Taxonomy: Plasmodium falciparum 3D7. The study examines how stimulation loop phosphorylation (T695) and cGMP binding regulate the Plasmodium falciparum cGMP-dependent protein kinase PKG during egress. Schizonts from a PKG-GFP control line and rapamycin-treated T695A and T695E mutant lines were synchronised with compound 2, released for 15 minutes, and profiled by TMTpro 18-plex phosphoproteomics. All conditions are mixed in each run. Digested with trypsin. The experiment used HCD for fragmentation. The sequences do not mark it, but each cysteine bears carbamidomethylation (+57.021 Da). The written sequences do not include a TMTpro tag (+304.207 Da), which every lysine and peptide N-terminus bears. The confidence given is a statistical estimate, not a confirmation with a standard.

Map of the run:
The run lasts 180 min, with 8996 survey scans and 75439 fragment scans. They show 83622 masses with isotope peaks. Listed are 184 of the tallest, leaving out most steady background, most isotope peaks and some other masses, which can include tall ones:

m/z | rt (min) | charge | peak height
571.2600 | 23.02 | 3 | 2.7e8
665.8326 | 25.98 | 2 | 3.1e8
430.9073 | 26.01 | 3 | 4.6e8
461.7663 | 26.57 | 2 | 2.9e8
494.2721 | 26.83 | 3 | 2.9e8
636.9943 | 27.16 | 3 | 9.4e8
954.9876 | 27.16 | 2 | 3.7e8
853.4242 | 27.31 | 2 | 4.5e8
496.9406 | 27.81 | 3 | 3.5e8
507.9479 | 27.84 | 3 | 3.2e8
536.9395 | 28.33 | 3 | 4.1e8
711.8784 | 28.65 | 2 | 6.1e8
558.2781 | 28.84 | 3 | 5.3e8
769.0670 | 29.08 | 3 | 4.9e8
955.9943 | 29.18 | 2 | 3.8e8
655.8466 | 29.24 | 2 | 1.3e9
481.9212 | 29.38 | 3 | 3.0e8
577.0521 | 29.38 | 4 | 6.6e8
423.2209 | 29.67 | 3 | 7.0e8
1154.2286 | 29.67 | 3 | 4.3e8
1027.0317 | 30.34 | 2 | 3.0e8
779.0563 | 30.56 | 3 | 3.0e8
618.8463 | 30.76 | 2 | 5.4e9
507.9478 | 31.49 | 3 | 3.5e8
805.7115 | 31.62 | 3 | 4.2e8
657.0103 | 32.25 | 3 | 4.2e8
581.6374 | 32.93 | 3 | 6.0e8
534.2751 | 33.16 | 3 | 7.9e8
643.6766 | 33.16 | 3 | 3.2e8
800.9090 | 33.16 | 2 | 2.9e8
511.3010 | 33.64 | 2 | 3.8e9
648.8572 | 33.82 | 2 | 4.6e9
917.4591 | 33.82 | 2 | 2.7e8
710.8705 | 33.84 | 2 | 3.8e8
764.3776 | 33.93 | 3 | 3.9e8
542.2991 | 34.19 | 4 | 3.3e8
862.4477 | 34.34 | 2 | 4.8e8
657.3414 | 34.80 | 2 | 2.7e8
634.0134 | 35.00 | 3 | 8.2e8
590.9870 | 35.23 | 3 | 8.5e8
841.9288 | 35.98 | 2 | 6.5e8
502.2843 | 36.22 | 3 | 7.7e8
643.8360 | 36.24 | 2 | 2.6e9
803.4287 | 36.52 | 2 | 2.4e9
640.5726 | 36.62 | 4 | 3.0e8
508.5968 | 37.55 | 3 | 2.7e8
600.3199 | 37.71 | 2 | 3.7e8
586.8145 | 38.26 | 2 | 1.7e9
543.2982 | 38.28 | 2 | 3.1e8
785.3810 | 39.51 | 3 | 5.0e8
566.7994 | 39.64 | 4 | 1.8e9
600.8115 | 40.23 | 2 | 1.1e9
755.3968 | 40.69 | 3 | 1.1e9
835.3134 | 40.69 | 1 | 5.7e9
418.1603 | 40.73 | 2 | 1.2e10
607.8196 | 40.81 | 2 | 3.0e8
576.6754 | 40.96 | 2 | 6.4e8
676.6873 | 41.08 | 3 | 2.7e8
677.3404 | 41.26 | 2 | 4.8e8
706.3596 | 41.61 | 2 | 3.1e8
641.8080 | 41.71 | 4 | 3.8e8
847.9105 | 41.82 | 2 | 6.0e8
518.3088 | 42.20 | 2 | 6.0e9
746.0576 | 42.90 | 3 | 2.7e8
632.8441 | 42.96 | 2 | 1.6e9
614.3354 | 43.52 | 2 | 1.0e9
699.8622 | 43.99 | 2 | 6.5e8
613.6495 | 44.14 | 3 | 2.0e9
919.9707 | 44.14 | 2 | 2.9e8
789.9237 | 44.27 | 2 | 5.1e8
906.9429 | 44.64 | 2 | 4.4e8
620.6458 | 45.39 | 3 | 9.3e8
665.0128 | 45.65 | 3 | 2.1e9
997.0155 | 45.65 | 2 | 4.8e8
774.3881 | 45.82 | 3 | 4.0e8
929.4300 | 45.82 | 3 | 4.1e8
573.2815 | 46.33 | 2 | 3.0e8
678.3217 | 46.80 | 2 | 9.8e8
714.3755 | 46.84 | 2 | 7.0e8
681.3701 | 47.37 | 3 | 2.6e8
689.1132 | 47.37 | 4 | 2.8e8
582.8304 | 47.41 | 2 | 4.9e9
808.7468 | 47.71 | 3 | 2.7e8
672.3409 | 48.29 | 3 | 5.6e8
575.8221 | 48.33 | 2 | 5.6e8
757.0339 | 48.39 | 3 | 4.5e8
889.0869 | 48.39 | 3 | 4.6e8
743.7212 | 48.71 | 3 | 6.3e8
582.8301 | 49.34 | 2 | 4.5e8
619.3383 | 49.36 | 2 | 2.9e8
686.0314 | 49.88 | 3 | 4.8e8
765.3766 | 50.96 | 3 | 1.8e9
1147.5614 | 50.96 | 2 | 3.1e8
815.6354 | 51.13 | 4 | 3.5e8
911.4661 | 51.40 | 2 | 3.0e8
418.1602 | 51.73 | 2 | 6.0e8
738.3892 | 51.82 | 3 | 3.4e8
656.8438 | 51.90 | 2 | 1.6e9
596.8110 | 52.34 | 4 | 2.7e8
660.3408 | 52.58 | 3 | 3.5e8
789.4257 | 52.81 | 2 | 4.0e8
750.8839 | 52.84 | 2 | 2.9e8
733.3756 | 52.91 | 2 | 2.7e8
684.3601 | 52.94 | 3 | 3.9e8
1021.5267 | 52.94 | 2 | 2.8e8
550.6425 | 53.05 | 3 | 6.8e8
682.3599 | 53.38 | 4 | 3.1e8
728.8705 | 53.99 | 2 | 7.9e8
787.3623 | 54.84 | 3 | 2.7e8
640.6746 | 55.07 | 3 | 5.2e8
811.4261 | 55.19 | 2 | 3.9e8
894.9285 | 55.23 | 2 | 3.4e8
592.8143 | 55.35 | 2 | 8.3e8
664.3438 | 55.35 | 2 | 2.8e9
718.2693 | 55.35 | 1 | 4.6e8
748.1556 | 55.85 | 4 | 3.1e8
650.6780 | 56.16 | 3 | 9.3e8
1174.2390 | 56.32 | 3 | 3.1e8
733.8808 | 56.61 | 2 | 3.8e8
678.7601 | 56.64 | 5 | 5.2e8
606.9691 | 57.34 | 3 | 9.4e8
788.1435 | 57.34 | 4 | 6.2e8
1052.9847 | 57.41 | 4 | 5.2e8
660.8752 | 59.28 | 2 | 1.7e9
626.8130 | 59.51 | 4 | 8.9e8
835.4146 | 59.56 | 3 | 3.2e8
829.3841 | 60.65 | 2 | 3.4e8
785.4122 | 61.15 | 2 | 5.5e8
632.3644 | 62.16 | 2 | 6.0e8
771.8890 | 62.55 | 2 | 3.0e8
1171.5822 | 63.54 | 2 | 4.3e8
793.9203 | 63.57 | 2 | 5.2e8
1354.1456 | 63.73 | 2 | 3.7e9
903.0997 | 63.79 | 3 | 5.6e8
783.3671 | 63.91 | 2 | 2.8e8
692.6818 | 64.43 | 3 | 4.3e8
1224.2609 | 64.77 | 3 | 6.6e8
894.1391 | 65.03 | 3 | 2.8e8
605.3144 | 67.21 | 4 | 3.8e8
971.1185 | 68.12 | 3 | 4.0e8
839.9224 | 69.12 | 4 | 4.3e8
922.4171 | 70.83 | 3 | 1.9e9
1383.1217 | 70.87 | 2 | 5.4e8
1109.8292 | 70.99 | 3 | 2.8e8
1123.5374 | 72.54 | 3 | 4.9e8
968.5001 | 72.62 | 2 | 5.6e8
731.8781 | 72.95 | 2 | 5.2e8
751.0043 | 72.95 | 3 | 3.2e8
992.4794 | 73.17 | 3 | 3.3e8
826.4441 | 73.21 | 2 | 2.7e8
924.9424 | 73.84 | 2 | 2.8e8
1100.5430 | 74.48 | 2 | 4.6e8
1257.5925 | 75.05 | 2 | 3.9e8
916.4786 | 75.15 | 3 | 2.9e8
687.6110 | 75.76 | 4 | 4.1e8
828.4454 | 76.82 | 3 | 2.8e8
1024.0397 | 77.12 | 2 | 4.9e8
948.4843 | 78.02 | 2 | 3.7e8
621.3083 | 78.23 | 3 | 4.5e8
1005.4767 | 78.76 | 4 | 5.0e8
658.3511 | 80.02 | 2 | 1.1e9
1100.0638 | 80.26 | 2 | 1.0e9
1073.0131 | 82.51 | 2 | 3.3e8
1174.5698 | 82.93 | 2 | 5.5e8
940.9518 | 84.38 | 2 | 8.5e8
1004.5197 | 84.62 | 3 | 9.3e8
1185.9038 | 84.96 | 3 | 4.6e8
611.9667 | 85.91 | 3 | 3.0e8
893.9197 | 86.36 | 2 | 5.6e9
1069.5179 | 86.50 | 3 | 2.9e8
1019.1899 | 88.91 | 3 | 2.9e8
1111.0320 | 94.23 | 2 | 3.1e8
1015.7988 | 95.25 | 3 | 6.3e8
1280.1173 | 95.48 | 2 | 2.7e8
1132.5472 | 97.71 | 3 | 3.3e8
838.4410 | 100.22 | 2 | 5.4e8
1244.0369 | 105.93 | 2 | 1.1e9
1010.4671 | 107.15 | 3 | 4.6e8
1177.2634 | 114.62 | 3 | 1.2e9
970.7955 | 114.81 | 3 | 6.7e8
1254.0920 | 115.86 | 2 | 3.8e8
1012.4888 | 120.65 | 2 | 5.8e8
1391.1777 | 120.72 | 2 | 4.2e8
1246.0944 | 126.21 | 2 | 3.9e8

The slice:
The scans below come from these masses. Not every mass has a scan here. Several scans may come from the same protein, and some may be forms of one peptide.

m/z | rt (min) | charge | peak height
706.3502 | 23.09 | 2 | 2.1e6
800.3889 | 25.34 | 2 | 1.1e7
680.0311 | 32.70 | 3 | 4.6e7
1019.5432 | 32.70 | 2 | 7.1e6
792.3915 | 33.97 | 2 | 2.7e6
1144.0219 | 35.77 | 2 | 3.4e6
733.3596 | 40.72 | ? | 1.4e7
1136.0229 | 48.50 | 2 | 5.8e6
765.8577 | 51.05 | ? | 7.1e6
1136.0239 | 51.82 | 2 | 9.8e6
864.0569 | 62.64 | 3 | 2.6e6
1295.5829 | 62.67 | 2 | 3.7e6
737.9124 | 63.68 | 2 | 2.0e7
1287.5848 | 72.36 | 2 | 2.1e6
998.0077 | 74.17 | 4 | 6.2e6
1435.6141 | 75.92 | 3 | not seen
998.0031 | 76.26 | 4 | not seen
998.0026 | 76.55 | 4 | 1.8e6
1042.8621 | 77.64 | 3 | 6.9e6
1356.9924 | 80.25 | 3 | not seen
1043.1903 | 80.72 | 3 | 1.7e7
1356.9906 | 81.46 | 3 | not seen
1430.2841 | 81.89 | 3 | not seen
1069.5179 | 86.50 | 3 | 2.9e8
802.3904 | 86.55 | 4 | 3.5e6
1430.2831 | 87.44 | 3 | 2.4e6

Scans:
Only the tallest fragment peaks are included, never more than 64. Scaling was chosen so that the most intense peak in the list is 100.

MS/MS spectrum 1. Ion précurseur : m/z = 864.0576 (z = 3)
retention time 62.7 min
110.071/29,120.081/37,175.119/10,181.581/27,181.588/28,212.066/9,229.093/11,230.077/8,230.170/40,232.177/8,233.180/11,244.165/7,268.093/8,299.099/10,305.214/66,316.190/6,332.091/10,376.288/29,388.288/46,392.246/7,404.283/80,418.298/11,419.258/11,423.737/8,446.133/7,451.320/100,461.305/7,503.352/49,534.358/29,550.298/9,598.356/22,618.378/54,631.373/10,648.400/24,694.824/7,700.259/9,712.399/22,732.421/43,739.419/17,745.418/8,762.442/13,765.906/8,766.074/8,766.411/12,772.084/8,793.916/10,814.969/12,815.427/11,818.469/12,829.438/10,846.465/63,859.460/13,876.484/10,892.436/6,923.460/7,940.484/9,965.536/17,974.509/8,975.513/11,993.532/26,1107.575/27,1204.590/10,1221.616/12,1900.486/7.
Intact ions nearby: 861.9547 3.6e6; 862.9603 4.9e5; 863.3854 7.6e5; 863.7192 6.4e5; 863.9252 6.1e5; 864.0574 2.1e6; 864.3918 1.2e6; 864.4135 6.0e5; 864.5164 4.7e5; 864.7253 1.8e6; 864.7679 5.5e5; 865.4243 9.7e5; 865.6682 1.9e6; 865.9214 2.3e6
What each peak is: 451.32 is y1, 598.36 is y2, 712.40 is y3, 940.48 is y5, 404.28 is b1, 503.35 is b2, 618.38 is b3, 732.42 is b4, 846.47 is b5, 993.53 is b6, 1107.58 is b7, 1221.62 is b8, 534.36 is y2-CH4SO, 648.40 is y3-CH4SO, 762.44 is y4-CH4SO, 876.48 is y5-CH4SO, 923.46 is y5-NH3, 829.44 is b5-NH3, 975.51 is b6-H2O, 1204.59 is b8-NH3, 376.29 is a1, 818.47 is a5, 965.54 is a6, 229.09 is internal NN, 230.08 is internal DN, 120.08 is imm. F, 305.21 is cleaved tag
First choice: VVDNNFNNS(+79.97)DM(+15.99)NNNM(+15.99)K [firm]

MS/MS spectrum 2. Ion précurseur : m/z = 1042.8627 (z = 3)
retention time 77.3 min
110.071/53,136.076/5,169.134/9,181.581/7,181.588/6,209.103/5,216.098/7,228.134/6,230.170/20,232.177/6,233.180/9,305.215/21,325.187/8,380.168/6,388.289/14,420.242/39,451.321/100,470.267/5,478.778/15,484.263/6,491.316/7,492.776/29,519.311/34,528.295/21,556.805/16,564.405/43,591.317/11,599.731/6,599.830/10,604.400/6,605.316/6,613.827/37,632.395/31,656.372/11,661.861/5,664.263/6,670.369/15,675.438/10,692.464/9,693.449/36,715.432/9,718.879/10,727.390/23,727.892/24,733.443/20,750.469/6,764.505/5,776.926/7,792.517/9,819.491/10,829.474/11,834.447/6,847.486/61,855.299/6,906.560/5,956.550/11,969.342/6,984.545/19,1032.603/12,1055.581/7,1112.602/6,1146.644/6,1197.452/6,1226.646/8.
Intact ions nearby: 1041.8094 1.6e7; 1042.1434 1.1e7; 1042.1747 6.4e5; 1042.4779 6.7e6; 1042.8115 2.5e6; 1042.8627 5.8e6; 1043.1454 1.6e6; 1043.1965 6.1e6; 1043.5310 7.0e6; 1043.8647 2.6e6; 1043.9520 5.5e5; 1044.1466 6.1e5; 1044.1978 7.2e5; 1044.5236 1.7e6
What each peak is: 451.32 is y1, 564.41 is y2, 693.45 is y3, 792.52 is y4, 906.56 is y5, 420.24 is b1, 519.31 is b2, 632.40 is b3, 733.44 is b4, 847.49 is b5, 984.55 is b6, 492.78 is b6(2+), 1055.58 is b7, 528.30 is b7(2+), 1112.60 is b8, 556.81 is b8(2+), 1226.65 is b9, 613.83 is b9(2+), 670.37 is b10(2+), 727.39 is b11(2+), 776.93 is b12(2+), 675.44 is y3-H2O, 1032.60 is y7-H3PO4, 1146.64 is y8-H3PO4, 715.43 is b4-H2O, 829.47 is b5-H2O, 484.26 is b6-NH3(2+), 605.32 is b9-NH3(2+), 661.86 is b10-NH3(2+), 718.88 is b11-NH3(2+), 491.32 is a2, 604.40 is a3, 819.49 is a5, 956.55 is a6, 209.10 is internal HA, 216.10 is internal TN, 228.13 is internal NI, 380.17 is internal NHAG, 110.07 is imm. H, 305.22 is cleaved tag, 727.89 is b11(2+)+i
First choice: DVITNHAGNINVNSENGS(+79.97)NVEIK [firm]

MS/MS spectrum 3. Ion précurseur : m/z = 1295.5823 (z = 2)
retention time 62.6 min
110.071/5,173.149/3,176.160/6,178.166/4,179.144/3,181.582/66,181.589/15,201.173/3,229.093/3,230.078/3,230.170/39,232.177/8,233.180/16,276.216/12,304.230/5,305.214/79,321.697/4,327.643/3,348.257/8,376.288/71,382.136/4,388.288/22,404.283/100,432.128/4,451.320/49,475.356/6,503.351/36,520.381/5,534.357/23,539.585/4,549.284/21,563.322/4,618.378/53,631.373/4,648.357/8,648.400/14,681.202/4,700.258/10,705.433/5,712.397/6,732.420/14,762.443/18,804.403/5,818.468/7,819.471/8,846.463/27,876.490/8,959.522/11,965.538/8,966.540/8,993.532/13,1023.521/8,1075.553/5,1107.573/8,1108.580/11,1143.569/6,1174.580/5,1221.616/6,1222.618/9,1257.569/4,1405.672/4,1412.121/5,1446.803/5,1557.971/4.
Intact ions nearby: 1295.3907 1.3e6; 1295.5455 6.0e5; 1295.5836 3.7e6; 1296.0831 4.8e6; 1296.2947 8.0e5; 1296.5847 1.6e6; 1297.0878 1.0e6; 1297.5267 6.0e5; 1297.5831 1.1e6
Same neutral mass as scan 1, in a different charge state and at about the same time. Shared peaks include scan 1's b3, b4, b5, b6, b7, b8, y1 and y3.
What each peak is: 451.32 is y1, 712.40 is y3, 404.28 is b1, 503.35 is b2, 618.38 is b3, 732.42 is b4, 846.46 is b5, 993.53 is b6, 1107.57 is b7, 1221.62 is b8, 534.36 is y2-CH4SO, 648.40 is y3-CH4SO, 762.44 is y4-CH4SO, 876.49 is y5-CH4SO, 1023.52 is y6-CH4SO, 1405.67 is b10-H3PO4, 376.29 is a1, 475.36 is a2, 818.47 is a5, 965.54 is a6, 229.09 is internal NN, 230.08 is internal DN, 305.21 is cleaved tag, 966.54 is a6+i, 1108.58 is b7+i
First choice: VVDNNFNNS(+79.97)DM(+15.99)NNNM(+15.99)K [firm]

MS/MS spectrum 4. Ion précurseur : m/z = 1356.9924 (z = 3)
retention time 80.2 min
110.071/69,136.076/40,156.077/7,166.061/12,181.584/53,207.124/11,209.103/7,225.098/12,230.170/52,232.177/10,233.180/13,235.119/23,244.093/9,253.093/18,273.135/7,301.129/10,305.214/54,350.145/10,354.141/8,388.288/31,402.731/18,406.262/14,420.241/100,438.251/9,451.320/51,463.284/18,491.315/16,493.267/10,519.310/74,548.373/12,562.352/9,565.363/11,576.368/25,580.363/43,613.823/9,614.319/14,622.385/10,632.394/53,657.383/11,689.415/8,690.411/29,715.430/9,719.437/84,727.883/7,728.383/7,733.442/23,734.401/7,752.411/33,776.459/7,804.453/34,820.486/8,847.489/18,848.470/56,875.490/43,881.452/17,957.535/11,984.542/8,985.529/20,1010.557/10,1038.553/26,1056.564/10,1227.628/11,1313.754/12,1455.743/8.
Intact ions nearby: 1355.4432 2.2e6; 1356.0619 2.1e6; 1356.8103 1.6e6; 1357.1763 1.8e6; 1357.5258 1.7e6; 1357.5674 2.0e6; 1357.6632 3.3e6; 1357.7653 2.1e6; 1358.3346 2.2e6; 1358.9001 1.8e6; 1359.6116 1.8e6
Against scan 2, the neutral mass is about 942.39 Da heavier. Recurring here: that scan's b1, b2, b3, b4, b5, b6, b9(2+) and y1.
What each peak is: 451.32 is y1, 580.36 is y2, 752.41 is y4, 881.45 is y5, 1313.75 is y6, 657.38 is y6(2+), 420.24 is b1, 519.31 is b2, 632.39 is b3, 733.44 is b4, 847.49 is b5, 984.54 is b6, 613.82 is b9(2+), 562.35 is y2-H2O, 734.40 is y4-H2O, 715.43 is b4-H2O, 1038.55 is b7-NH3, 491.32 is a2, 209.10 is internal HA, 244.09 is internal EN, 110.07 is imm. H, 305.21 is cleaved tag
First choice: DVITNHAGNINVNS(+79.97)ENGS(+79.97)NVEIKEGDEK [good]

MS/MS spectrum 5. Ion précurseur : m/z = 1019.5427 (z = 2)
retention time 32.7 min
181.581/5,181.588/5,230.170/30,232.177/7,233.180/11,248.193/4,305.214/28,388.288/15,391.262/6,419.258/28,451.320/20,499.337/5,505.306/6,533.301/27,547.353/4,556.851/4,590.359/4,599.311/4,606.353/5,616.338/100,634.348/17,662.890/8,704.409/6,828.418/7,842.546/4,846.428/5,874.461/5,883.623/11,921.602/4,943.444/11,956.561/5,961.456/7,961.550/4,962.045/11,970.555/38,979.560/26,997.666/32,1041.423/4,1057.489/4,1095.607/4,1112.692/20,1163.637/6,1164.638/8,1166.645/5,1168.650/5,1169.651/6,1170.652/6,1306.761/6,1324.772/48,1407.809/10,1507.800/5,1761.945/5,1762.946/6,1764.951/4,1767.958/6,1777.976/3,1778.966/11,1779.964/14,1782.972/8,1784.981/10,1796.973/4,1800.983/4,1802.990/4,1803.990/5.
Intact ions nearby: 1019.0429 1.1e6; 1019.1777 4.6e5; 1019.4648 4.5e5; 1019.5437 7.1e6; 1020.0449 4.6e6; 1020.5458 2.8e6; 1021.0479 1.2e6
What each peak is: 451.32 is y1, 883.62 is y2, 997.67 is y3, 1112.69 is y4, 556.85 is y4(2+), 1324.77 is y6, 662.89 is y6(2+), 419.26 is b1, 533.30 is b2, 1041.42 is b6, 1306.76 is y6-H2O, 1407.81 is y7-H3PO4, 704.41 is y7-H3PO4(2+), 616.34 is b3-H3PO4, 828.42 is b5-H3PO4, 943.44 is b6-H3PO4, 1057.49 is b7-H3PO4, 391.26 is a1, 505.31 is a2, 970.56 is p-H3PO4(2+), 547.35 is internal NK, 874.46 is internal PDDNK, 305.21 is cleaved tag
First choice: NNT(+79.97)PDDNKK [firm]

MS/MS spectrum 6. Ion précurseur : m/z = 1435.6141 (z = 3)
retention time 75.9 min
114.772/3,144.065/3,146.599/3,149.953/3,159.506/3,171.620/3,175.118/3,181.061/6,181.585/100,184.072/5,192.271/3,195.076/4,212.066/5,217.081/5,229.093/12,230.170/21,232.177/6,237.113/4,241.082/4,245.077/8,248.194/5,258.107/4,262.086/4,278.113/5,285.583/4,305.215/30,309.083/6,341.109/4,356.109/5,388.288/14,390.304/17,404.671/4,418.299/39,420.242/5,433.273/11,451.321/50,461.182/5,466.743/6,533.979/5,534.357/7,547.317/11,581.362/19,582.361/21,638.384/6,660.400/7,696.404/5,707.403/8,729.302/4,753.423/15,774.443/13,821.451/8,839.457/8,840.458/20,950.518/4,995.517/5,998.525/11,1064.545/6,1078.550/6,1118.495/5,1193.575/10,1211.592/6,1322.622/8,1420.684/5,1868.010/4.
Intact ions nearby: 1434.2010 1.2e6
What each peak is: 451.32 is y1, 582.36 is y2, 696.40 is y3, 753.42 is y4, 840.46 is y5, 998.53 is y7, 418.30 is b1, 581.36 is b2, 638.38 is b3, 1118.50 is y17-H2O(2+), 707.40 is b4-H3PO4, 821.45 is b5-H3PO4, 1078.55 is b7-H3PO4, 1193.58 is b8-H3PO4, 1322.62 is b9-H3PO4, 390.30 is a1, 305.22 is cleaved tag
First choice: LYGS(+79.97)NQEDETSTNNNM(+15.99)NNNYVNNEM(+15.99)GTSGNMK [tentative]; or LYGSNQEDETS(+79.97)TNNNM(+15.99)NNNYVNNEM(+15.99)GTSGNMK [speculative]; or LYGSNQEDET(+79.97)STNNNM(+15.99)NNNYVNNEM(+15.99)GTSGNMK [speculative]; or LYGSNQEDETST(+79.97)NNNM(+15.99)NNNYVNNEM(+15.99)GTSGNMK [speculative]
The site of the modification is ambiguous.

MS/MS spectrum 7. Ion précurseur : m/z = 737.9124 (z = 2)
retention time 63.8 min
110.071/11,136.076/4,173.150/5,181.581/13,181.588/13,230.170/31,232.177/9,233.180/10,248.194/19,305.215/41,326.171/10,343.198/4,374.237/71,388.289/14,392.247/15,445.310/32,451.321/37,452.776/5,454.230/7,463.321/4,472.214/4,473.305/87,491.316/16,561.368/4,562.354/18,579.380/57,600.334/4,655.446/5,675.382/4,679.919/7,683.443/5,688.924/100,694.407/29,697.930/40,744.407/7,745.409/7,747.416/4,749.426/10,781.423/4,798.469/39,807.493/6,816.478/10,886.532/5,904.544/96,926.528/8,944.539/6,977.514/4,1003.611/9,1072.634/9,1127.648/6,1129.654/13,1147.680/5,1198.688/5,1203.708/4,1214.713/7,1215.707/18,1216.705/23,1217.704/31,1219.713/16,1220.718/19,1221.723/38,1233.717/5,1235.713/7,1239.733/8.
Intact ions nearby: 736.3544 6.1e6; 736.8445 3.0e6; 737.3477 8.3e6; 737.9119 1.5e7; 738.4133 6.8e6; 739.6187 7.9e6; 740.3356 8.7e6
What each peak is: 451.32 is y1, 579.38 is y2, 694.41 is y3, 807.49 is y4, 904.54 is y5, 452.78 is y5(2+), 1003.61 is y6, 472.21 is b1, 781.42 is b4, 561.37 is y2-H2O, 562.35 is y2-NH3, 886.53 is y5-H2O, 473.31 is b2-H3PO4, 683.44 is b4-H3PO4, 798.47 is b5-H3PO4, 926.53 is b6-H3PO4, 688.92 is p-H3PO4(2+), 326.17 is internal PLD, 454.23 is internal PLDQ, 305.22 is cleaved tag
First choice: S(+79.97)VPLDQK [firm]

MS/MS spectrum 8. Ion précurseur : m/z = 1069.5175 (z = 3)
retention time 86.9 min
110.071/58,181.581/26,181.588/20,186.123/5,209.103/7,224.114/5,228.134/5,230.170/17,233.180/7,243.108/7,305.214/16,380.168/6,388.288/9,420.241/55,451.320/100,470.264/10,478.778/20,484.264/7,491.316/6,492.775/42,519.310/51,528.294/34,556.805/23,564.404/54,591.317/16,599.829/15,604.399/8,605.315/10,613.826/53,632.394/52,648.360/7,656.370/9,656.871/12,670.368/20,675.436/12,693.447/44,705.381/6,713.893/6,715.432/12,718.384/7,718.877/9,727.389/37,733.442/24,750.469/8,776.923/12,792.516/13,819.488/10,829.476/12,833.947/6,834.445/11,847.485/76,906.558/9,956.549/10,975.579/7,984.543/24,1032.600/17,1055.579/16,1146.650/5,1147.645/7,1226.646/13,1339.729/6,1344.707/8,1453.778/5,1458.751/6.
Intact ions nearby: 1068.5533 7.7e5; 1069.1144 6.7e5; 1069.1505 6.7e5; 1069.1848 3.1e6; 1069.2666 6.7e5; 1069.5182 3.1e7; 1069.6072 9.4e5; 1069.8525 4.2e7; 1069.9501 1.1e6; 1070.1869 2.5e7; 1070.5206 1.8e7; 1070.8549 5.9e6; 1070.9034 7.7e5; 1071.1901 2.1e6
Compared with scan 2, the neutral mass is about 79.96 Da heavier. Shared peaks include scan 2's b10(2+), b11(2+), b12(2+), y1, y2, y3, y4 and y5.
What each peak is: 451.32 is y1, 564.40 is y2, 693.45 is y3, 792.52 is y4, 906.56 is y5, 420.24 is b1, 519.31 is b2, 632.39 is b3, 733.44 is b4, 847.49 is b5, 984.54 is b6, 492.78 is b6(2+), 1055.58 is b7, 528.29 is b7(2+), 556.81 is b8(2+), 1226.65 is b9, 613.83 is b9(2+), 1339.73 is b10, 670.37 is b10(2+), 1453.78 is b11, 727.39 is b11(2+), 776.92 is b12(2+), 833.95 is b13(2+), 675.44 is y3-H2O, 975.58 is y6-H3PO4, 1032.60 is y7-H3PO4, 1146.65 is y8-H3PO4, 715.43 is b4-H2O, 829.48 is b5-H2O, 484.26 is b6-NH3(2+), 605.32 is b9-NH3(2+), 718.38 is b11-H2O(2+), 718.88 is b11-NH3(2+), 491.32 is a2, 604.40 is a3, 819.49 is a5, 956.55 is a6, 209.10 is internal HA, 228.13 is internal NI, 243.11 is internal AGN, 380.17 is internal NHAG, 110.07 is imm. H, 305.21 is cleaved tag, 834.45 is b13(2+)+i, 1147.65 is y8-H3PO4+i
First choice: DVITNHAGNINVNS(+79.97)ENGS(+79.97)NVEIK [firm]

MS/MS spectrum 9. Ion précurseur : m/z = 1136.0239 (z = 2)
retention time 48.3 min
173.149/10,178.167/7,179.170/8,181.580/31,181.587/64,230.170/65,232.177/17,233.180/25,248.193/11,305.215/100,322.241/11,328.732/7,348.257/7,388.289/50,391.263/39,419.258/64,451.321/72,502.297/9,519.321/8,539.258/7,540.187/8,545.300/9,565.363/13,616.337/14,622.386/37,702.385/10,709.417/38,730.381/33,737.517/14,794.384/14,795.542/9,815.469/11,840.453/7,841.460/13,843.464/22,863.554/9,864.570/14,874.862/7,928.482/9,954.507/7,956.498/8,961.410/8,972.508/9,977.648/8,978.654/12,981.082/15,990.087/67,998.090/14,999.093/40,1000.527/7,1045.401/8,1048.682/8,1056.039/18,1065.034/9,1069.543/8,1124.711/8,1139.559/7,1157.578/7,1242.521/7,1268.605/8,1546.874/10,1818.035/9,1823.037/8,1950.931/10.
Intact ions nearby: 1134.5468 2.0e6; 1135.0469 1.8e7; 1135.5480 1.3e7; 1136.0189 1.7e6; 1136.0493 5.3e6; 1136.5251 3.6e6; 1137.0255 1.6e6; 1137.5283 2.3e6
What each peak is: 451.32 is y1, 565.36 is y2, 622.39 is y3, 709.42 is y4, 840.45 is y5, 954.51 is y6, 419.26 is b1, 794.38 is b4, 502.30 is b2-CH4SO, 616.34 is b3-CH4SO, 730.38 is b4-CH4SO, 843.46 is b5-CH4SO, 972.51 is b6-CH4SO, 391.26 is a1, 305.22 is cleaved tag
First choice: NM(+15.99)NNLES(+79.97)NNMSGNK [firm]

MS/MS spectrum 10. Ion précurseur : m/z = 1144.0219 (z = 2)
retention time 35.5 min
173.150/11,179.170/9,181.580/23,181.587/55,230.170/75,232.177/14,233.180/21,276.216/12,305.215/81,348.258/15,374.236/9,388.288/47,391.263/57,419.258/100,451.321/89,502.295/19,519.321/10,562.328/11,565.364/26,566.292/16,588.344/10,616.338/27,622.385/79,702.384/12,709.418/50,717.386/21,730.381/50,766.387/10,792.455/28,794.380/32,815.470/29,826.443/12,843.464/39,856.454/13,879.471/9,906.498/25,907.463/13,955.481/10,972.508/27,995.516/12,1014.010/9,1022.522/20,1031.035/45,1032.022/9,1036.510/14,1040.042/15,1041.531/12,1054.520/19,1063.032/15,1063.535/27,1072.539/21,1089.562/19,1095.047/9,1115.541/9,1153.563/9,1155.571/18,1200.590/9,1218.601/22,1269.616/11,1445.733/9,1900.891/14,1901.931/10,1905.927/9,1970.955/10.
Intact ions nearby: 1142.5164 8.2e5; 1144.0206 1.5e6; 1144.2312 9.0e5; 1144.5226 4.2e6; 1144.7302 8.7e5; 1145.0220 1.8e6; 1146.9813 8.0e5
Compared with scan 9, this peptide measures about 16.00 Da heavier. The peaks in common include that scan's b1, b4, y1, y2, y3 and y4. Shifted by that mass: that scan's y5 to 856.45.
What each peak is: 451.32 is y1, 565.36 is y2, 622.39 is y3, 709.42 is y4, 856.45 is y5, 419.26 is b1, 566.29 is b2, 794.38 is b4, 907.46 is b5, 1036.51 is b6, 792.46 is y5-CH4SO, 906.50 is y6-CH4SO, 1153.56 is y8-H3PO4, 502.30 is b2-CH4SO, 616.34 is b3-CH4SO, 730.38 is b4-CH4SO, 843.46 is b5-CH4SO, 972.51 is b6-CH4SO, 391.26 is a1, 766.39 is a4, 879.47 is a5, 305.22 is cleaved tag
First choice: NM(+15.99)NNLES(+79.97)NNM(+15.99)SGNK [firm]

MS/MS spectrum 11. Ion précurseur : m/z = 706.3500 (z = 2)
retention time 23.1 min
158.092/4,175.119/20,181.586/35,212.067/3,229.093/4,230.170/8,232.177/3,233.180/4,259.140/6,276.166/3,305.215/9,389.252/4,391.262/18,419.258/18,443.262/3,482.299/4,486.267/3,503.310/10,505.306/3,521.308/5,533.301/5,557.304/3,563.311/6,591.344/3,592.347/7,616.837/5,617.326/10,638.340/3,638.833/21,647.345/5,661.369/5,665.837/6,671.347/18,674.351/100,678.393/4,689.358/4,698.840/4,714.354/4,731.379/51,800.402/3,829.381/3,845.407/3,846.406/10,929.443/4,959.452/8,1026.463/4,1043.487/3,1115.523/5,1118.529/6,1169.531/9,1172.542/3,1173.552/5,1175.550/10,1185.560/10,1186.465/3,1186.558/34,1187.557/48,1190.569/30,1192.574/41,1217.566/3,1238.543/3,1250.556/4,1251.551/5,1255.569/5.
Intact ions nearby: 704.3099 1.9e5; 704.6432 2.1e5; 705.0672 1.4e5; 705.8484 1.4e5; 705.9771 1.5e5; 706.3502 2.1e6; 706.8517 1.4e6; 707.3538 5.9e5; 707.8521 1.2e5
What each peak is: 175.12 is y1, 276.17 is y2, 389.25 is y3, 731.38 is y6, 846.41 is y7, 419.26 is b1, 158.09 is y1-NH3, 259.14 is y2-NH3, 486.27 is y4-NH3, 714.35 is y6-NH3, 829.38 is y7-NH3, 929.44 is y8-CH4SO, 845.41 is b5-CH4SO, 959.45 is b6-CH4SO, 1118.53 is b7-H2O, 391.26 is a1, 674.35 is p-CH4SO(2+), 305.22 is cleaved tag
First choice: NM(+15.99)DNNNITR [firm]

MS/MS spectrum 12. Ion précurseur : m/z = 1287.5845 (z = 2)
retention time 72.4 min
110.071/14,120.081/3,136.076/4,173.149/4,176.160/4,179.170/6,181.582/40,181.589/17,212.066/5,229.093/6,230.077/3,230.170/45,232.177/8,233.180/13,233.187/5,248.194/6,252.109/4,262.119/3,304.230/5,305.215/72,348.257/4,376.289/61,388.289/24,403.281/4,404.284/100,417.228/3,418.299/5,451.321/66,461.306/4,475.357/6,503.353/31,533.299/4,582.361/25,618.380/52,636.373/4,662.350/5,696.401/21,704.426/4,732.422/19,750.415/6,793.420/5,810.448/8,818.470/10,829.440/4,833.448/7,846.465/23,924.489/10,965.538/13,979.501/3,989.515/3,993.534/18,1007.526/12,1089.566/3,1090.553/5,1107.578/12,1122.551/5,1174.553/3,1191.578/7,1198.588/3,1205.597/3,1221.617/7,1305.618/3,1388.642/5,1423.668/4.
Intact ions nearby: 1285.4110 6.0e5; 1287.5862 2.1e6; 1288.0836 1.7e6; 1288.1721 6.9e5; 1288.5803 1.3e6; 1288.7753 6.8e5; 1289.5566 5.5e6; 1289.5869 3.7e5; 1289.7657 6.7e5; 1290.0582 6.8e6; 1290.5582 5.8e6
Against scan 3, this peptide measures about 16.00 Da lighter. The peaks in common include scan 3's b2, b3, b4, b5, b6, b7, b8 and y1. Shifted by that mass: that scan's y3 to 696.40.
What each peak is: 451.32 is y1, 582.36 is y2, 696.40 is y3, 810.45 is y4, 924.49 is y5, 404.28 is b1, 503.35 is b2, 618.38 is b3, 732.42 is b4, 846.47 is b5, 993.53 is b6, 1107.58 is b7, 1221.62 is b8, 793.42 is y4-NH3, 1007.53 is y6-CH4SO, 1122.55 is y7-CH4SO, 829.44 is b5-NH3, 1089.57 is b7-H2O, 1090.55 is b7-NH3, 376.29 is a1, 475.36 is a2, 704.43 is a4, 818.47 is a5, 965.54 is a6, 229.09 is internal NN, 230.08 is internal DN, 262.12 is internal NF, 120.08 is imm. F, 305.22 is cleaved tag
First choice: VVDNNFNNS(+79.97)DM(+15.99)NNNMK [firm]

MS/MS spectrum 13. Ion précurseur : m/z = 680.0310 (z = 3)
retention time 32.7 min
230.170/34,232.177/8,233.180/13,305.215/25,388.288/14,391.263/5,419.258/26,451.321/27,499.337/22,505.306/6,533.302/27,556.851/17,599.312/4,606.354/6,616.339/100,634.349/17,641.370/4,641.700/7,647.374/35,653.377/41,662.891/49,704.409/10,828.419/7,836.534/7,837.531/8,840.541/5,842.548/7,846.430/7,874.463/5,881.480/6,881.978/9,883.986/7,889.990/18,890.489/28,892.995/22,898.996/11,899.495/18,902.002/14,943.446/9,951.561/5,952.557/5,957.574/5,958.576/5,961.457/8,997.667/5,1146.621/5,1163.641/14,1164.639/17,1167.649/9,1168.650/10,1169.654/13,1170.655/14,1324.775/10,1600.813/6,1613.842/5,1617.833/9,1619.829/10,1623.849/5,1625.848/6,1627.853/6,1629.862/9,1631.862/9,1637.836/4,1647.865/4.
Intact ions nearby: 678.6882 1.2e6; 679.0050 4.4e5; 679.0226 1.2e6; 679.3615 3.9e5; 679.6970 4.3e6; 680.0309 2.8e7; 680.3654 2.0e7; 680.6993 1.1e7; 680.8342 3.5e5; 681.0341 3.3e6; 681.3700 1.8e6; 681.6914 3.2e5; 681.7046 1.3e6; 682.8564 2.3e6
Same neutral mass as scan 5, in a different charge state and at about the same time. Recurring here: scan 5's b1, b2, y1, y3, y4(2+), y6 and y6(2+).
What each peak is: 451.32 is y1, 997.67 is y3, 499.34 is y3(2+), 556.85 is y4(2+), 1324.78 is y6, 662.89 is y6(2+), 1619.83 is y8, 419.26 is b1, 533.30 is b2, 704.41 is y7-H3PO4(2+), 616.34 is b3-H3PO4, 828.42 is b5-H3PO4, 943.45 is b6-H3PO4, 391.26 is a1, 505.31 is a2, 647.37 is p-H3PO4(3+), 874.46 is internal PDDNK, 305.22 is cleaved tag
First choice: NNT(+79.97)PDDNKK [firm]

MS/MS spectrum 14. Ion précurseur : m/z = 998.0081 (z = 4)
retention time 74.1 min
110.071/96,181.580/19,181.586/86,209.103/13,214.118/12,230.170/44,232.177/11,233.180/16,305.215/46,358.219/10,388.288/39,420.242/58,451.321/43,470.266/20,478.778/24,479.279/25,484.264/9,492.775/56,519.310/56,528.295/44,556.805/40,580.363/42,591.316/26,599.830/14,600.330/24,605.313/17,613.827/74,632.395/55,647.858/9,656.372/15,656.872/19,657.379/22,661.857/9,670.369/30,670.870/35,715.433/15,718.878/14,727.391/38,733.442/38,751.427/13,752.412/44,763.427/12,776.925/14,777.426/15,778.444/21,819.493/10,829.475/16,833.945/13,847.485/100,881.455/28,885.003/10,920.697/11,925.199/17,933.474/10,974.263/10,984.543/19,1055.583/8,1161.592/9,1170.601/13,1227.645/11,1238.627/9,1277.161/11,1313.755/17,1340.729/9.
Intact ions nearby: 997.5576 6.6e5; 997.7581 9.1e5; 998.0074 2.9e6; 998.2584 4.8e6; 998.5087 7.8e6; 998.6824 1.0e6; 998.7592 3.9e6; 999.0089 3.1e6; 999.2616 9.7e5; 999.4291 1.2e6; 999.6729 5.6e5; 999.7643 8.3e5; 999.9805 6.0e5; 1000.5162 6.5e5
Relative to scan 4, the neutral mass is about 79.95 Da lighter. Shared peaks include scan 4's b6, b9(2+), y1, y2, y4, y5, y6 and y6(2+).
What each peak is: 451.32 is y1, 580.36 is y2, 752.41 is y4, 881.46 is y5, 1313.76 is y6, 657.38 is y6(2+), 778.44 is y8(2+), 885.00 is y10(2+), 420.24 is b1, 519.31 is b2, 632.40 is b3, 733.44 is b4, 847.49 is b5, 984.54 is b6, 492.78 is b6(2+), 1055.58 is b7, 528.30 is b7(2+), 556.81 is b8(2+), 613.83 is b9(2+), 670.37 is b10(2+), 727.39 is b11(2+), 776.93 is b12(2+), 833.95 is b13(2+), 715.43 is b4-H2O, 829.48 is b5-H2O, 484.26 is b6-NH3(2+), 605.31 is b9-NH3(2+), 661.86 is b10-NH3(2+), 718.88 is b11-NH3(2+), 933.47 is b15-NH3(2+), 819.49 is a5, 209.10 is internal HA, 214.12 is internal NV, 110.07 is imm. H, 305.22 is cleaved tag, 670.87 is b10(2+)+i, 777.43 is b12(2+)+i
First choice: DVITNHAGNINVNSENGS(+79.97)NVEIKEGDEK [fair]; or DVITNHAGNINVNS(+79.97)ENGSNVEIKEGDEK [speculative]
The site of the modification is ambiguous.

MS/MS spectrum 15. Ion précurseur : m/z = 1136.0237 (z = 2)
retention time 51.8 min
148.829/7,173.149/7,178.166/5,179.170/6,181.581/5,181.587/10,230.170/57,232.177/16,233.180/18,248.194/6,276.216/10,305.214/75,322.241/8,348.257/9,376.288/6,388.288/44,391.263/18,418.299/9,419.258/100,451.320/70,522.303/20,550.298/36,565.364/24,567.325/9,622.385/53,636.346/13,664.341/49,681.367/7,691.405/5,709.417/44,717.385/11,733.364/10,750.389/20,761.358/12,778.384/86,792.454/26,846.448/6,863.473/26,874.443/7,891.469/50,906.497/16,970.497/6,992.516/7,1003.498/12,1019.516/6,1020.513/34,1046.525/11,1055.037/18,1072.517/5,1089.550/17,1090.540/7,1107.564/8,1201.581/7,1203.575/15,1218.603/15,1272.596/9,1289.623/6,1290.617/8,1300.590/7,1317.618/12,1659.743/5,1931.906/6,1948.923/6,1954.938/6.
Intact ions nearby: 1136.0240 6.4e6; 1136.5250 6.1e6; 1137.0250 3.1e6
Same precursor as scan 9, but 3 min later. A modification may sit on another residue here, which would move the fragments between the two sites. The peaks in common include scan 9's b1, y1, y2, y3 and y4.
What each peak is: 451.32 is y1, 565.36 is y2, 622.39 is y3, 709.42 is y4, 970.50 is y6, 419.26 is b1, 550.30 is b2, 664.34 is b3, 778.38 is b4, 891.47 is b5, 1020.51 is b6, 691.41 is y4-H2O, 792.45 is y5-CH4SO, 906.50 is y6-CH4SO, 761.36 is b4-NH3, 874.44 is b5-NH3, 1203.58 is b8-H3PO4, 1317.62 is b9-H3PO4, 391.26 is a1, 522.30 is a2, 636.35 is a3, 750.39 is a4, 863.47 is a5, 992.52 is a6, 305.21 is cleaved tag
First choice: NMNNLES(+79.97)NNM(+15.99)SGNK [firm]

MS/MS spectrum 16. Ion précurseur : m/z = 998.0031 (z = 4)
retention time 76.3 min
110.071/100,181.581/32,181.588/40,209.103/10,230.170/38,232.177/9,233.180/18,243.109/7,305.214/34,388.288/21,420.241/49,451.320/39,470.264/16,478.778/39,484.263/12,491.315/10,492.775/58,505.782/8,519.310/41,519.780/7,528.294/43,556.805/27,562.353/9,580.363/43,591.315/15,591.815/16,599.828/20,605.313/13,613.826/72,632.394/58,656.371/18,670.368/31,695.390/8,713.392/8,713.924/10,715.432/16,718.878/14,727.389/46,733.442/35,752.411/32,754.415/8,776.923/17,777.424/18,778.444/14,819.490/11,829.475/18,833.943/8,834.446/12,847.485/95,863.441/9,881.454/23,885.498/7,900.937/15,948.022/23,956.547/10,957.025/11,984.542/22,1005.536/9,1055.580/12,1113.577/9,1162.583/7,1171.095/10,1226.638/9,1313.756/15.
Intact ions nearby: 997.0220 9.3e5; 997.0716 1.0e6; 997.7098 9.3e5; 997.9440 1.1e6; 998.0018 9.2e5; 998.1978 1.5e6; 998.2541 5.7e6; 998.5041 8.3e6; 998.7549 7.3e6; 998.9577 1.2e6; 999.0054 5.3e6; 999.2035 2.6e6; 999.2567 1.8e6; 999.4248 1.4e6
Compared with scan 4, this peptide measures about 79.97 Da lighter. Recurring here: scan 4's b5, b6, b9(2+), y1, y2, y4, y5 and y6.
What each peak is: 451.32 is y1, 580.36 is y2, 695.39 is y3, 752.41 is y4, 881.45 is y5, 1313.76 is y6, 713.92 is y7(2+), 778.44 is y8(2+), 420.24 is b1, 519.31 is b2, 632.39 is b3, 733.44 is b4, 847.49 is b5, 984.54 is b6, 492.78 is b6(2+), 1055.58 is b7, 528.29 is b7(2+), 556.81 is b8(2+), 1226.64 is b9, 613.83 is b9(2+), 670.37 is b10(2+), 727.39 is b11(2+), 776.92 is b12(2+), 833.94 is b13(2+), 562.35 is y2-H2O, 863.44 is y5-H2O, 948.02 is y12-H3PO4(2+), 715.43 is b4-H2O, 829.48 is b5-H2O, 484.26 is b6-NH3(2+), 519.78 is b7-NH3(2+), 605.31 is b9-NH3(2+), 718.88 is b11-NH3(2+), 491.32 is a2, 819.49 is a5, 956.55 is a6, 209.10 is internal HA, 243.11 is internal AGN, 110.07 is imm. H, 305.21 is cleaved tag, 777.42 is b12(2+)+i, 834.45 is b13(2+)+i
First choice: DVITNHAGNINVNSENGS(+79.97)NVEIKEGDEK [fair]; or DVITNHAGNINVNS(+79.97)ENGSNVEIKEGDEK [speculative]
The site of the modification is ambiguous.

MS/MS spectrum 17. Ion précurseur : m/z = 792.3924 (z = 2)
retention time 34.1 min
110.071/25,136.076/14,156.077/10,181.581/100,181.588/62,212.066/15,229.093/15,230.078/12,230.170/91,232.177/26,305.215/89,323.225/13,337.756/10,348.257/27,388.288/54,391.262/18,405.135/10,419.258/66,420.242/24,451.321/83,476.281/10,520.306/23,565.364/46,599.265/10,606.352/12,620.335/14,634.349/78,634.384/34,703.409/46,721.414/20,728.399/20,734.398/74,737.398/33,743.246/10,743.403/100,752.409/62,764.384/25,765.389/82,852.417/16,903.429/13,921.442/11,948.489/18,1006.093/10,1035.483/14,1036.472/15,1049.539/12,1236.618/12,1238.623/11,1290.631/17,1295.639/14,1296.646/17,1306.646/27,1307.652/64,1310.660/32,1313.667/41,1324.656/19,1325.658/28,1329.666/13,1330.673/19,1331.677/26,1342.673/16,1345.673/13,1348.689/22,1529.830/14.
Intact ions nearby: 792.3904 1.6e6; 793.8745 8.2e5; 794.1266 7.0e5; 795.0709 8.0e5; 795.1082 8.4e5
What each peak is: 451.32 is y1, 565.36 is y2, 419.26 is b1, 520.31 is b2, 634.35 is b3, 765.39 is b4, 852.42 is b5, 634.38 is y3-H3PO4, 721.41 is y4-H3PO4, 921.44 is b6-H3PO4, 1035.48 is b7-H3PO4, 391.26 is a1, 606.35 is a3, 737.40 is a4, 743.40 is p-H3PO4(2+), 305.22 is cleaved tag
First choice: NTNMSS(+79.97)NK [firm]

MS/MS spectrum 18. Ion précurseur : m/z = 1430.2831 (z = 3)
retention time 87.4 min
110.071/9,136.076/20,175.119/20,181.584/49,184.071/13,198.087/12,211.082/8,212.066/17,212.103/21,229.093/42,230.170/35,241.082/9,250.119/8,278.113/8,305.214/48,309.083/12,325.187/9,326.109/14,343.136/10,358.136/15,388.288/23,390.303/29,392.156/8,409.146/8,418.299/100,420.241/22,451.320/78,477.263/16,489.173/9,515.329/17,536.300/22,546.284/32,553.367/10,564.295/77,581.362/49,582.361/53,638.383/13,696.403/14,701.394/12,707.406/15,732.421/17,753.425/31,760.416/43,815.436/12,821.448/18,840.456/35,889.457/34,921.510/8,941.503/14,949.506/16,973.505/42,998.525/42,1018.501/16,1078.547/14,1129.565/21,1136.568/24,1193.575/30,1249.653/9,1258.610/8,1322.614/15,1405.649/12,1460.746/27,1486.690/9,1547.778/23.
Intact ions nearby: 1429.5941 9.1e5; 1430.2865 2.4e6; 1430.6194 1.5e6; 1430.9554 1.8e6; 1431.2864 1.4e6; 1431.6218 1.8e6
What each peak is: 451.32 is y1, 582.36 is y2, 696.40 is y3, 753.43 is y4, 840.46 is y5, 941.50 is y6, 998.53 is y7, 1129.57 is y8, 1258.61 is y9, 1486.69 is y11, 418.30 is b1, 581.36 is b2, 638.38 is b3, 707.41 is b4-H3PO4, 821.45 is b5-H3PO4, 949.51 is b6-H3PO4, 1078.55 is b7-H3PO4, 1193.58 is b8-H3PO4, 1322.61 is b9-H3PO4, 390.30 is a1, 553.37 is a2, 229.09 is internal NN, 250.12 is internal NY-CO, 278.11 is internal NY, 343.14 is internal NNN, 358.14 is internal NNE, 392.16 is internal NNY, 489.17 is internal NNEM, 136.08 is imm. Y, 305.21 is cleaved tag
First choice: LYGS(+79.97)NQEDETSTNNNM(+15.99)NNNYVNNEMGTSGNMK [firm]

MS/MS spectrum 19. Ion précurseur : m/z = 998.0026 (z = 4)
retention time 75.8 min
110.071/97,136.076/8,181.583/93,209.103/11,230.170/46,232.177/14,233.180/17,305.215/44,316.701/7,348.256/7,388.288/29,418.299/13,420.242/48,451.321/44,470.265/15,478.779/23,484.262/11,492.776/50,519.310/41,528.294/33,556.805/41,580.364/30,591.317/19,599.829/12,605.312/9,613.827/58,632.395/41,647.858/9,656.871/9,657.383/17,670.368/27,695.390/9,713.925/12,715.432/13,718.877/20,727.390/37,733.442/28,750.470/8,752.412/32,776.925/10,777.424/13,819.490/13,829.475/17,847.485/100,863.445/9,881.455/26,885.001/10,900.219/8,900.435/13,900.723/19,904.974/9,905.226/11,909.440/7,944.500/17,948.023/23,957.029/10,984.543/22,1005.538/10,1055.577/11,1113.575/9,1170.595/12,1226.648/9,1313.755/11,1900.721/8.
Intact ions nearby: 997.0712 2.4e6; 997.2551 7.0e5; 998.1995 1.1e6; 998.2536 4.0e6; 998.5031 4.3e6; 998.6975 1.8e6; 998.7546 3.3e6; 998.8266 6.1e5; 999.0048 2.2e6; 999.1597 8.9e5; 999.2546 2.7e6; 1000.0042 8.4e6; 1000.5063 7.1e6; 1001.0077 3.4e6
Relative to scan 4, this peptide measures about 79.97 Da lighter. The peaks in common include scan 4's b6, b9(2+), y1, y2, y4, y5, y6 and y6(2+).
What each peak is: 451.32 is y1, 580.36 is y2, 695.39 is y3, 752.41 is y4, 881.46 is y5, 1313.76 is y6, 657.38 is y6(2+), 713.93 is y7(2+), 885.00 is y10(2+), 420.24 is b1, 519.31 is b2, 632.40 is b3, 733.44 is b4, 847.49 is b5, 984.54 is b6, 492.78 is b6(2+), 1055.58 is b7, 528.29 is b7(2+), 556.81 is b8(2+), 1226.65 is b9, 613.83 is b9(2+), 670.37 is b10(2+), 727.39 is b11(2+), 776.93 is b12(2+), 863.45 is y5-H2O, 948.02 is y12-H3PO4(2+), 715.43 is b4-H2O, 829.48 is b5-H2O, 484.26 is b6-NH3(2+), 605.31 is b9-NH3(2+), 718.88 is b11-NH3(2+), 819.49 is a5, 209.10 is internal HA, 110.07 is imm. H, 305.22 is cleaved tag, 777.42 is b12(2+)+i
First choice: DVITNHAGNINVNSENGS(+79.97)NVEIKEGDEK [tentative]; or DVITNHAGNINVNS(+79.97)ENGSNVEIKEGDEK [speculative]
The site of the modification is ambiguous.

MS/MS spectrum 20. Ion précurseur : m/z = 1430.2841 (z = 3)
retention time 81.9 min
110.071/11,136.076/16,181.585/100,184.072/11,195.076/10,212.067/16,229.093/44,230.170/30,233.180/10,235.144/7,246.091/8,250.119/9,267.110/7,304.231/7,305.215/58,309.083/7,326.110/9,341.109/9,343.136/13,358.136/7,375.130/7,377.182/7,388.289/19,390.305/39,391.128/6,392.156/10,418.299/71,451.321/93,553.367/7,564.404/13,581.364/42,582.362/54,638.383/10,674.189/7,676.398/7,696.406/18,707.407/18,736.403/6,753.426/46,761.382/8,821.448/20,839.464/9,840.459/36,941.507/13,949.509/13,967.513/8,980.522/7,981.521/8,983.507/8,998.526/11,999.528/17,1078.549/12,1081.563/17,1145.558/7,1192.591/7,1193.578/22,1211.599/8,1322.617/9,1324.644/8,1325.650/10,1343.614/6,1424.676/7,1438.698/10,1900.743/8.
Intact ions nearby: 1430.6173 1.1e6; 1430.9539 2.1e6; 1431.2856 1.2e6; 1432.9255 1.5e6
Same precursor as scan 18, but 6 min earlier. A modification may sit on another residue here, which would move the fragments between the two sites. Recurring here: scan 18's b3, y1, y2, y3, y4, y5, y6 and y7.
What each peak is: 451.32 is y1, 582.36 is y2, 696.41 is y3, 753.43 is y4, 840.46 is y5, 941.51 is y6, 998.53 is y7, 1145.56 is y8, 418.30 is b1, 581.36 is b2, 638.38 is b3, 736.40 is y4-NH3, 980.52 is y7-H2O, 1081.56 is y8-CH4SO, 1324.64 is y10-CH4SO, 1438.70 is y11-CH4SO, 707.41 is b4-H3PO4, 821.45 is b5-H3PO4, 949.51 is b6-H3PO4, 1078.55 is b7-H3PO4, 1193.58 is b8-H3PO4, 1322.62 is b9-H3PO4, 390.31 is a1, 553.37 is a2, 229.09 is internal NN, 246.09 is internal NM, 343.14 is internal NNN, 358.14 is internal NNE, 377.18 is internal NYV, 391.13 is internal NEM(+15.99), 392.16 is internal NNY, 136.08 is imm. Y, 305.22 is cleaved tag, 981.52 is y7-H2O+i, 1325.65 is y10-CH4SO+i
First choice: LYGS(+79.97)NQEDETSTNNNMNNNYVNNEM(+15.99)GTSGNMK [firm]

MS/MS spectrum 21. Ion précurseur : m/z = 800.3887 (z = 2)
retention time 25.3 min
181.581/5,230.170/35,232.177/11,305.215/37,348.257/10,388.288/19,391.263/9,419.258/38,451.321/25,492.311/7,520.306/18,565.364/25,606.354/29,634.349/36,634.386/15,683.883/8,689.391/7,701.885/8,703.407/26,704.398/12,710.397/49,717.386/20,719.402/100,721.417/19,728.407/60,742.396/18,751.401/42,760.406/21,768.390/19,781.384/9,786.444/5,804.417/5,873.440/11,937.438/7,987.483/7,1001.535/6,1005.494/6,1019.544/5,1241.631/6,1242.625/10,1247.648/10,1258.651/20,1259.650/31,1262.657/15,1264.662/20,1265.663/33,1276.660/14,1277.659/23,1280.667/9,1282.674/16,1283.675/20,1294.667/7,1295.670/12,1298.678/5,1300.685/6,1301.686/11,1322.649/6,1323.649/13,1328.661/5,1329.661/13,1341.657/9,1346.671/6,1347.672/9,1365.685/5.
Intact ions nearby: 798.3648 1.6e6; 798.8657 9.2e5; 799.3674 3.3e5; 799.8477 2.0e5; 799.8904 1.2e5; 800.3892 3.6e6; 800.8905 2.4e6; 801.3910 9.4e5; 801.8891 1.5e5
Compared with scan 17, the neutral mass is about 15.99 Da heavier. The peaks in common include scan 17's b1, b2, b3, y1 and y2. Moved by the same mass: that scan's b4 to 781.38.
What each peak is: 451.32 is y1, 565.36 is y2, 419.26 is b1, 520.31 is b2, 634.35 is b3, 781.38 is b4, 634.39 is y3-H3PO4, 721.42 is y4-H3PO4, 717.39 is b4-CH4SO, 804.42 is b5-CH4SO, 937.44 is b6-H3PO4, 391.26 is a1, 492.31 is a2, 606.35 is a3, 751.40 is p-H3PO4(2+), 768.39 is p-CH4SO(2+), 305.22 is cleaved tag
First choice: NTNM(+15.99)SS(+79.97)NK [good]; or NTNM(+15.99)S(+79.97)SNK [speculative]
The site of the modification is ambiguous.

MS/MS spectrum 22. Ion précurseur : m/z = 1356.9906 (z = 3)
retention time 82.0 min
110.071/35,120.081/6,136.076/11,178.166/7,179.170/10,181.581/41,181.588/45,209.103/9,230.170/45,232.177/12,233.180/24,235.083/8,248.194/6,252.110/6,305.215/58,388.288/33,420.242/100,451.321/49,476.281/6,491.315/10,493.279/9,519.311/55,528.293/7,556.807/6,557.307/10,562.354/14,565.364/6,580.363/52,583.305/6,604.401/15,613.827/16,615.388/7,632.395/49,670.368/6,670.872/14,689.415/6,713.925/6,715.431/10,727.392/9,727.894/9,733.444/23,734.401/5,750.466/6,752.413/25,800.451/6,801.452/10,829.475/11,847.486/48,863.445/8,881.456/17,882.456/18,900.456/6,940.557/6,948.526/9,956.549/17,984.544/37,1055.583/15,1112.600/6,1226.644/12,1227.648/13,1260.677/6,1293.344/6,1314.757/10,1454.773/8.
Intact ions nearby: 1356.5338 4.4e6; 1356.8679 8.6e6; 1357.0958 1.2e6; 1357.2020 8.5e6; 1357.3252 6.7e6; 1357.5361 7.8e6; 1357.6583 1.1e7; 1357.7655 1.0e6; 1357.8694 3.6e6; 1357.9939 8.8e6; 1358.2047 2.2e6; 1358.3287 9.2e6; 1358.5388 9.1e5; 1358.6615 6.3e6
Same precursor as scan 4, but 2 min later. Shared peaks include that scan's b4, b5, b6, b9(2+), y1, y2, y4 and y5.
What each peak is: 451.32 is y1, 580.36 is y2, 752.41 is y4, 881.46 is y5, 713.93 is y7(2+), 420.24 is b1, 519.31 is b2, 632.40 is b3, 733.44 is b4, 847.49 is b5, 984.54 is b6, 1055.58 is b7, 528.29 is b7(2+), 1112.60 is b8, 556.81 is b8(2+), 1226.64 is b9, 613.83 is b9(2+), 670.37 is b10(2+), 727.39 is b11(2+), 562.35 is y2-H2O, 734.40 is y4-H2O, 863.45 is y5-H2O, 715.43 is b4-H2O, 829.48 is b5-H2O, 491.32 is a2, 604.40 is a3, 956.55 is a6, 209.10 is internal HA, 252.11 is internal NH, 110.07 is imm. H, 305.22 is cleaved tag, 727.89 is b11(2+)+i, 882.46 is y5+i, 1227.65 is b9+i
First choice: DVITNHAGNINVNS(+79.97)ENGS(+79.97)NVEIKEGDEK [firm]

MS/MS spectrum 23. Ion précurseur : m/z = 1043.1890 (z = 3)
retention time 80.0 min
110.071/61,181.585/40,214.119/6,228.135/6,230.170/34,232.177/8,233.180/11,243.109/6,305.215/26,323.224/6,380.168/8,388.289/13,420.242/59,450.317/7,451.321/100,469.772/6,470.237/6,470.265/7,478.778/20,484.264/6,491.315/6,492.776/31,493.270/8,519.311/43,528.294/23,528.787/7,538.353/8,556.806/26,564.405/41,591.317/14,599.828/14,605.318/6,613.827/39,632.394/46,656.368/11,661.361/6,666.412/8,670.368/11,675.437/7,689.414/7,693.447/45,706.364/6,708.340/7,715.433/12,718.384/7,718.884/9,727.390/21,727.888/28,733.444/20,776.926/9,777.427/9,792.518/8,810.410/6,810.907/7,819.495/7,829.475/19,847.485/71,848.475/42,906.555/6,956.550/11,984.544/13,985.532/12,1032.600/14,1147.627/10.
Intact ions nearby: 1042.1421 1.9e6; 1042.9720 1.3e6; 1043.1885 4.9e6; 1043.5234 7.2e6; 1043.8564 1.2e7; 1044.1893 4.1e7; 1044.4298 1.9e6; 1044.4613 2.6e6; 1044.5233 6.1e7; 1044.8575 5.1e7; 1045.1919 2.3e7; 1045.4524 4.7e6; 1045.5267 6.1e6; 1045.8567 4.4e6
What each peak is: 451.32 is y1, 564.41 is y2, 693.45 is y3, 792.52 is y4, 906.56 is y5, 420.24 is b1, 519.31 is b2, 632.39 is b3, 733.44 is b4, 847.49 is b5, 984.54 is b6, 492.78 is b6(2+), 528.29 is b7(2+), 556.81 is b8(2+), 613.83 is b9(2+), 670.37 is b10(2+), 727.39 is b11(2+), 776.93 is b12(2+), 675.44 is y3-H2O, 1032.60 is y7-H2O, 1147.63 is y8-H2O, 715.43 is b4-H2O, 829.48 is b5-H2O, 484.26 is b6-NH3(2+), 605.32 is b9-NH3(2+), 661.36 is b10-H2O(2+), 718.38 is b11-H2O(2+), 718.88 is b11-NH3(2+), 491.32 is a2, 819.50 is a5, 956.55 is a6, 214.12 is internal NV, 228.14 is internal NI, 243.11 is internal AGN, 380.17 is internal NHAG, 110.07 is imm. H, 305.22 is cleaved tag, 727.89 is b11(2+)+i, 777.43 is b12(2+)+i
First choice: DVITNHAGNINVNS(+79.97)EN(+0.98)GSNVEIK [tentative]; or DVITNHAGNINVN(+0.98)S(+79.97)ENGSNVEIK [speculative]; or DVITNHAGNINVNSENGS(+79.97)NVEIK via the M+1 peak [speculative]

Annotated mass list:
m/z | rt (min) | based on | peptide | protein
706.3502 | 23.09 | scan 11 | NM(+15.99)DNNNITR | RNA-binding protein, putative (Q8IIQ7)
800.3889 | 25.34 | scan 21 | NTNM(+15.99)SS(+79.97)NK (site uncertain) | RNA-binding protein, putative (Q8IIQ7)
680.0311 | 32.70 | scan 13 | NNT(+79.97)PDDNKK | RNA-binding protein, putative (Q8IIQ7)
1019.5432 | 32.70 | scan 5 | NNT(+79.97)PDDNKK | RNA-binding protein, putative (Q8IIQ7)
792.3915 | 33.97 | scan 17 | NTNMSS(+79.97)NK | RNA-binding protein, putative (Q8IIQ7)
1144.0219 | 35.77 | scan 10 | NM(+15.99)NNLES(+79.97)NNM(+15.99)SGNK | RNA-binding protein, putative (Q8IIQ7)
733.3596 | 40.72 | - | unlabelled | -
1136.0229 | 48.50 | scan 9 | NM(+15.99)NNLES(+79.97)NNMSGNK | RNA-binding protein, putative (Q8IIQ7)
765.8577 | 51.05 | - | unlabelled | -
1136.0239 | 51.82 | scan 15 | NMNNLES(+79.97)NNM(+15.99)SGNK | RNA-binding protein, putative (Q8IIQ7)
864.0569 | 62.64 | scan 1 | VVDNNFNNS(+79.97)DM(+15.99)NNNM(+15.99)K | RNA-binding protein, putative (Q8IIQ7)
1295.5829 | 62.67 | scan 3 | VVDNNFNNS(+79.97)DM(+15.99)NNNM(+15.99)K | RNA-binding protein, putative (Q8IIQ7)
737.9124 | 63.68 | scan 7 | S(+79.97)VPLDQK | RNA-binding protein, putative (Q8IIQ7)
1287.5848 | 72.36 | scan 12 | VVDNNFNNS(+79.97)DM(+15.99)NNNMK | RNA-binding protein, putative (Q8IIQ7)
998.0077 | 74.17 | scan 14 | DVITNHAGNINVNSENGS(+79.97)NVEIKEGDEK (site uncertain) | RNA-binding protein, putative (Q8IIQ7)
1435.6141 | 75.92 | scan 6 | LYGS(+79.97)NQEDETSTNNNM(+15.99)NNNYVNNEM(+15.99)GTSGNMK (site uncertain) | RNA-binding protein, putative (Q8IIQ7)
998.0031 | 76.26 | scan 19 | DVITNHAGNINVNSENGS(+79.97)NVEIKEGDEK (site uncertain) | RNA-binding protein, putative (Q8IIQ7)
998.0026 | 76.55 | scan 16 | DVITNHAGNINVNSENGS(+79.97)NVEIKEGDEK (site uncertain) | RNA-binding protein, putative (Q8IIQ7)
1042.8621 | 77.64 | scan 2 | DVITNHAGNINVNSENGS(+79.97)NVEIK | RNA-binding protein, putative (Q8IIQ7)
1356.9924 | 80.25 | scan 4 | DVITNHAGNINVNS(+79.97)ENGS(+79.97)NVEIKEGDEK | RNA-binding protein, putative (Q8IIQ7)
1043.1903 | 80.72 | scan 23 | DVITNHAGNINVNS(+79.97)EN(+0.98)GSNVEIK (modification uncertain) | RNA-binding protein, putative (Q8IIQ7)
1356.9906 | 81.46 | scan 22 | DVITNHAGNINVNS(+79.97)ENGS(+79.97)NVEIKEGDEK | RNA-binding protein, putative (Q8IIQ7)
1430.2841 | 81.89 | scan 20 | LYGS(+79.97)NQEDETSTNNNMNNNYVNNEM(+15.99)GTSGNMK | RNA-binding protein, putative (Q8IIQ7)
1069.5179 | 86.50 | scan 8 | DVITNHAGNINVNS(+79.97)ENGS(+79.97)NVEIK | RNA-binding protein, putative (Q8IIQ7)
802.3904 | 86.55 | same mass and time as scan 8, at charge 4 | DVITNHAGNINVNS(+79.97)ENGS(+79.97)NVEIK | RNA-binding protein, putative (Q8IIQ7)
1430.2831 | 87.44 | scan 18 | LYGS(+79.97)NQEDETSTNNNM(+15.99)NNNYVNNEMGTSGNMK | RNA-binding protein, putative (Q8IIQ7)

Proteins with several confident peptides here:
- Scans 1, 2, 3, 4, 5, 6, 7, 8, 9, 10, 11, 12, 13, 14, 15, 16, 17, 18, 19, 20, 21, 22 and 23: 9 peptides of RNA-binding protein, putative (PF3D7_1110400, Q8IIQ7). These scans cover residues 25-52, 117-132, 435-441, 542-549, 614-627, 663-671, 678-686 and 704-735 of its 1483 residues.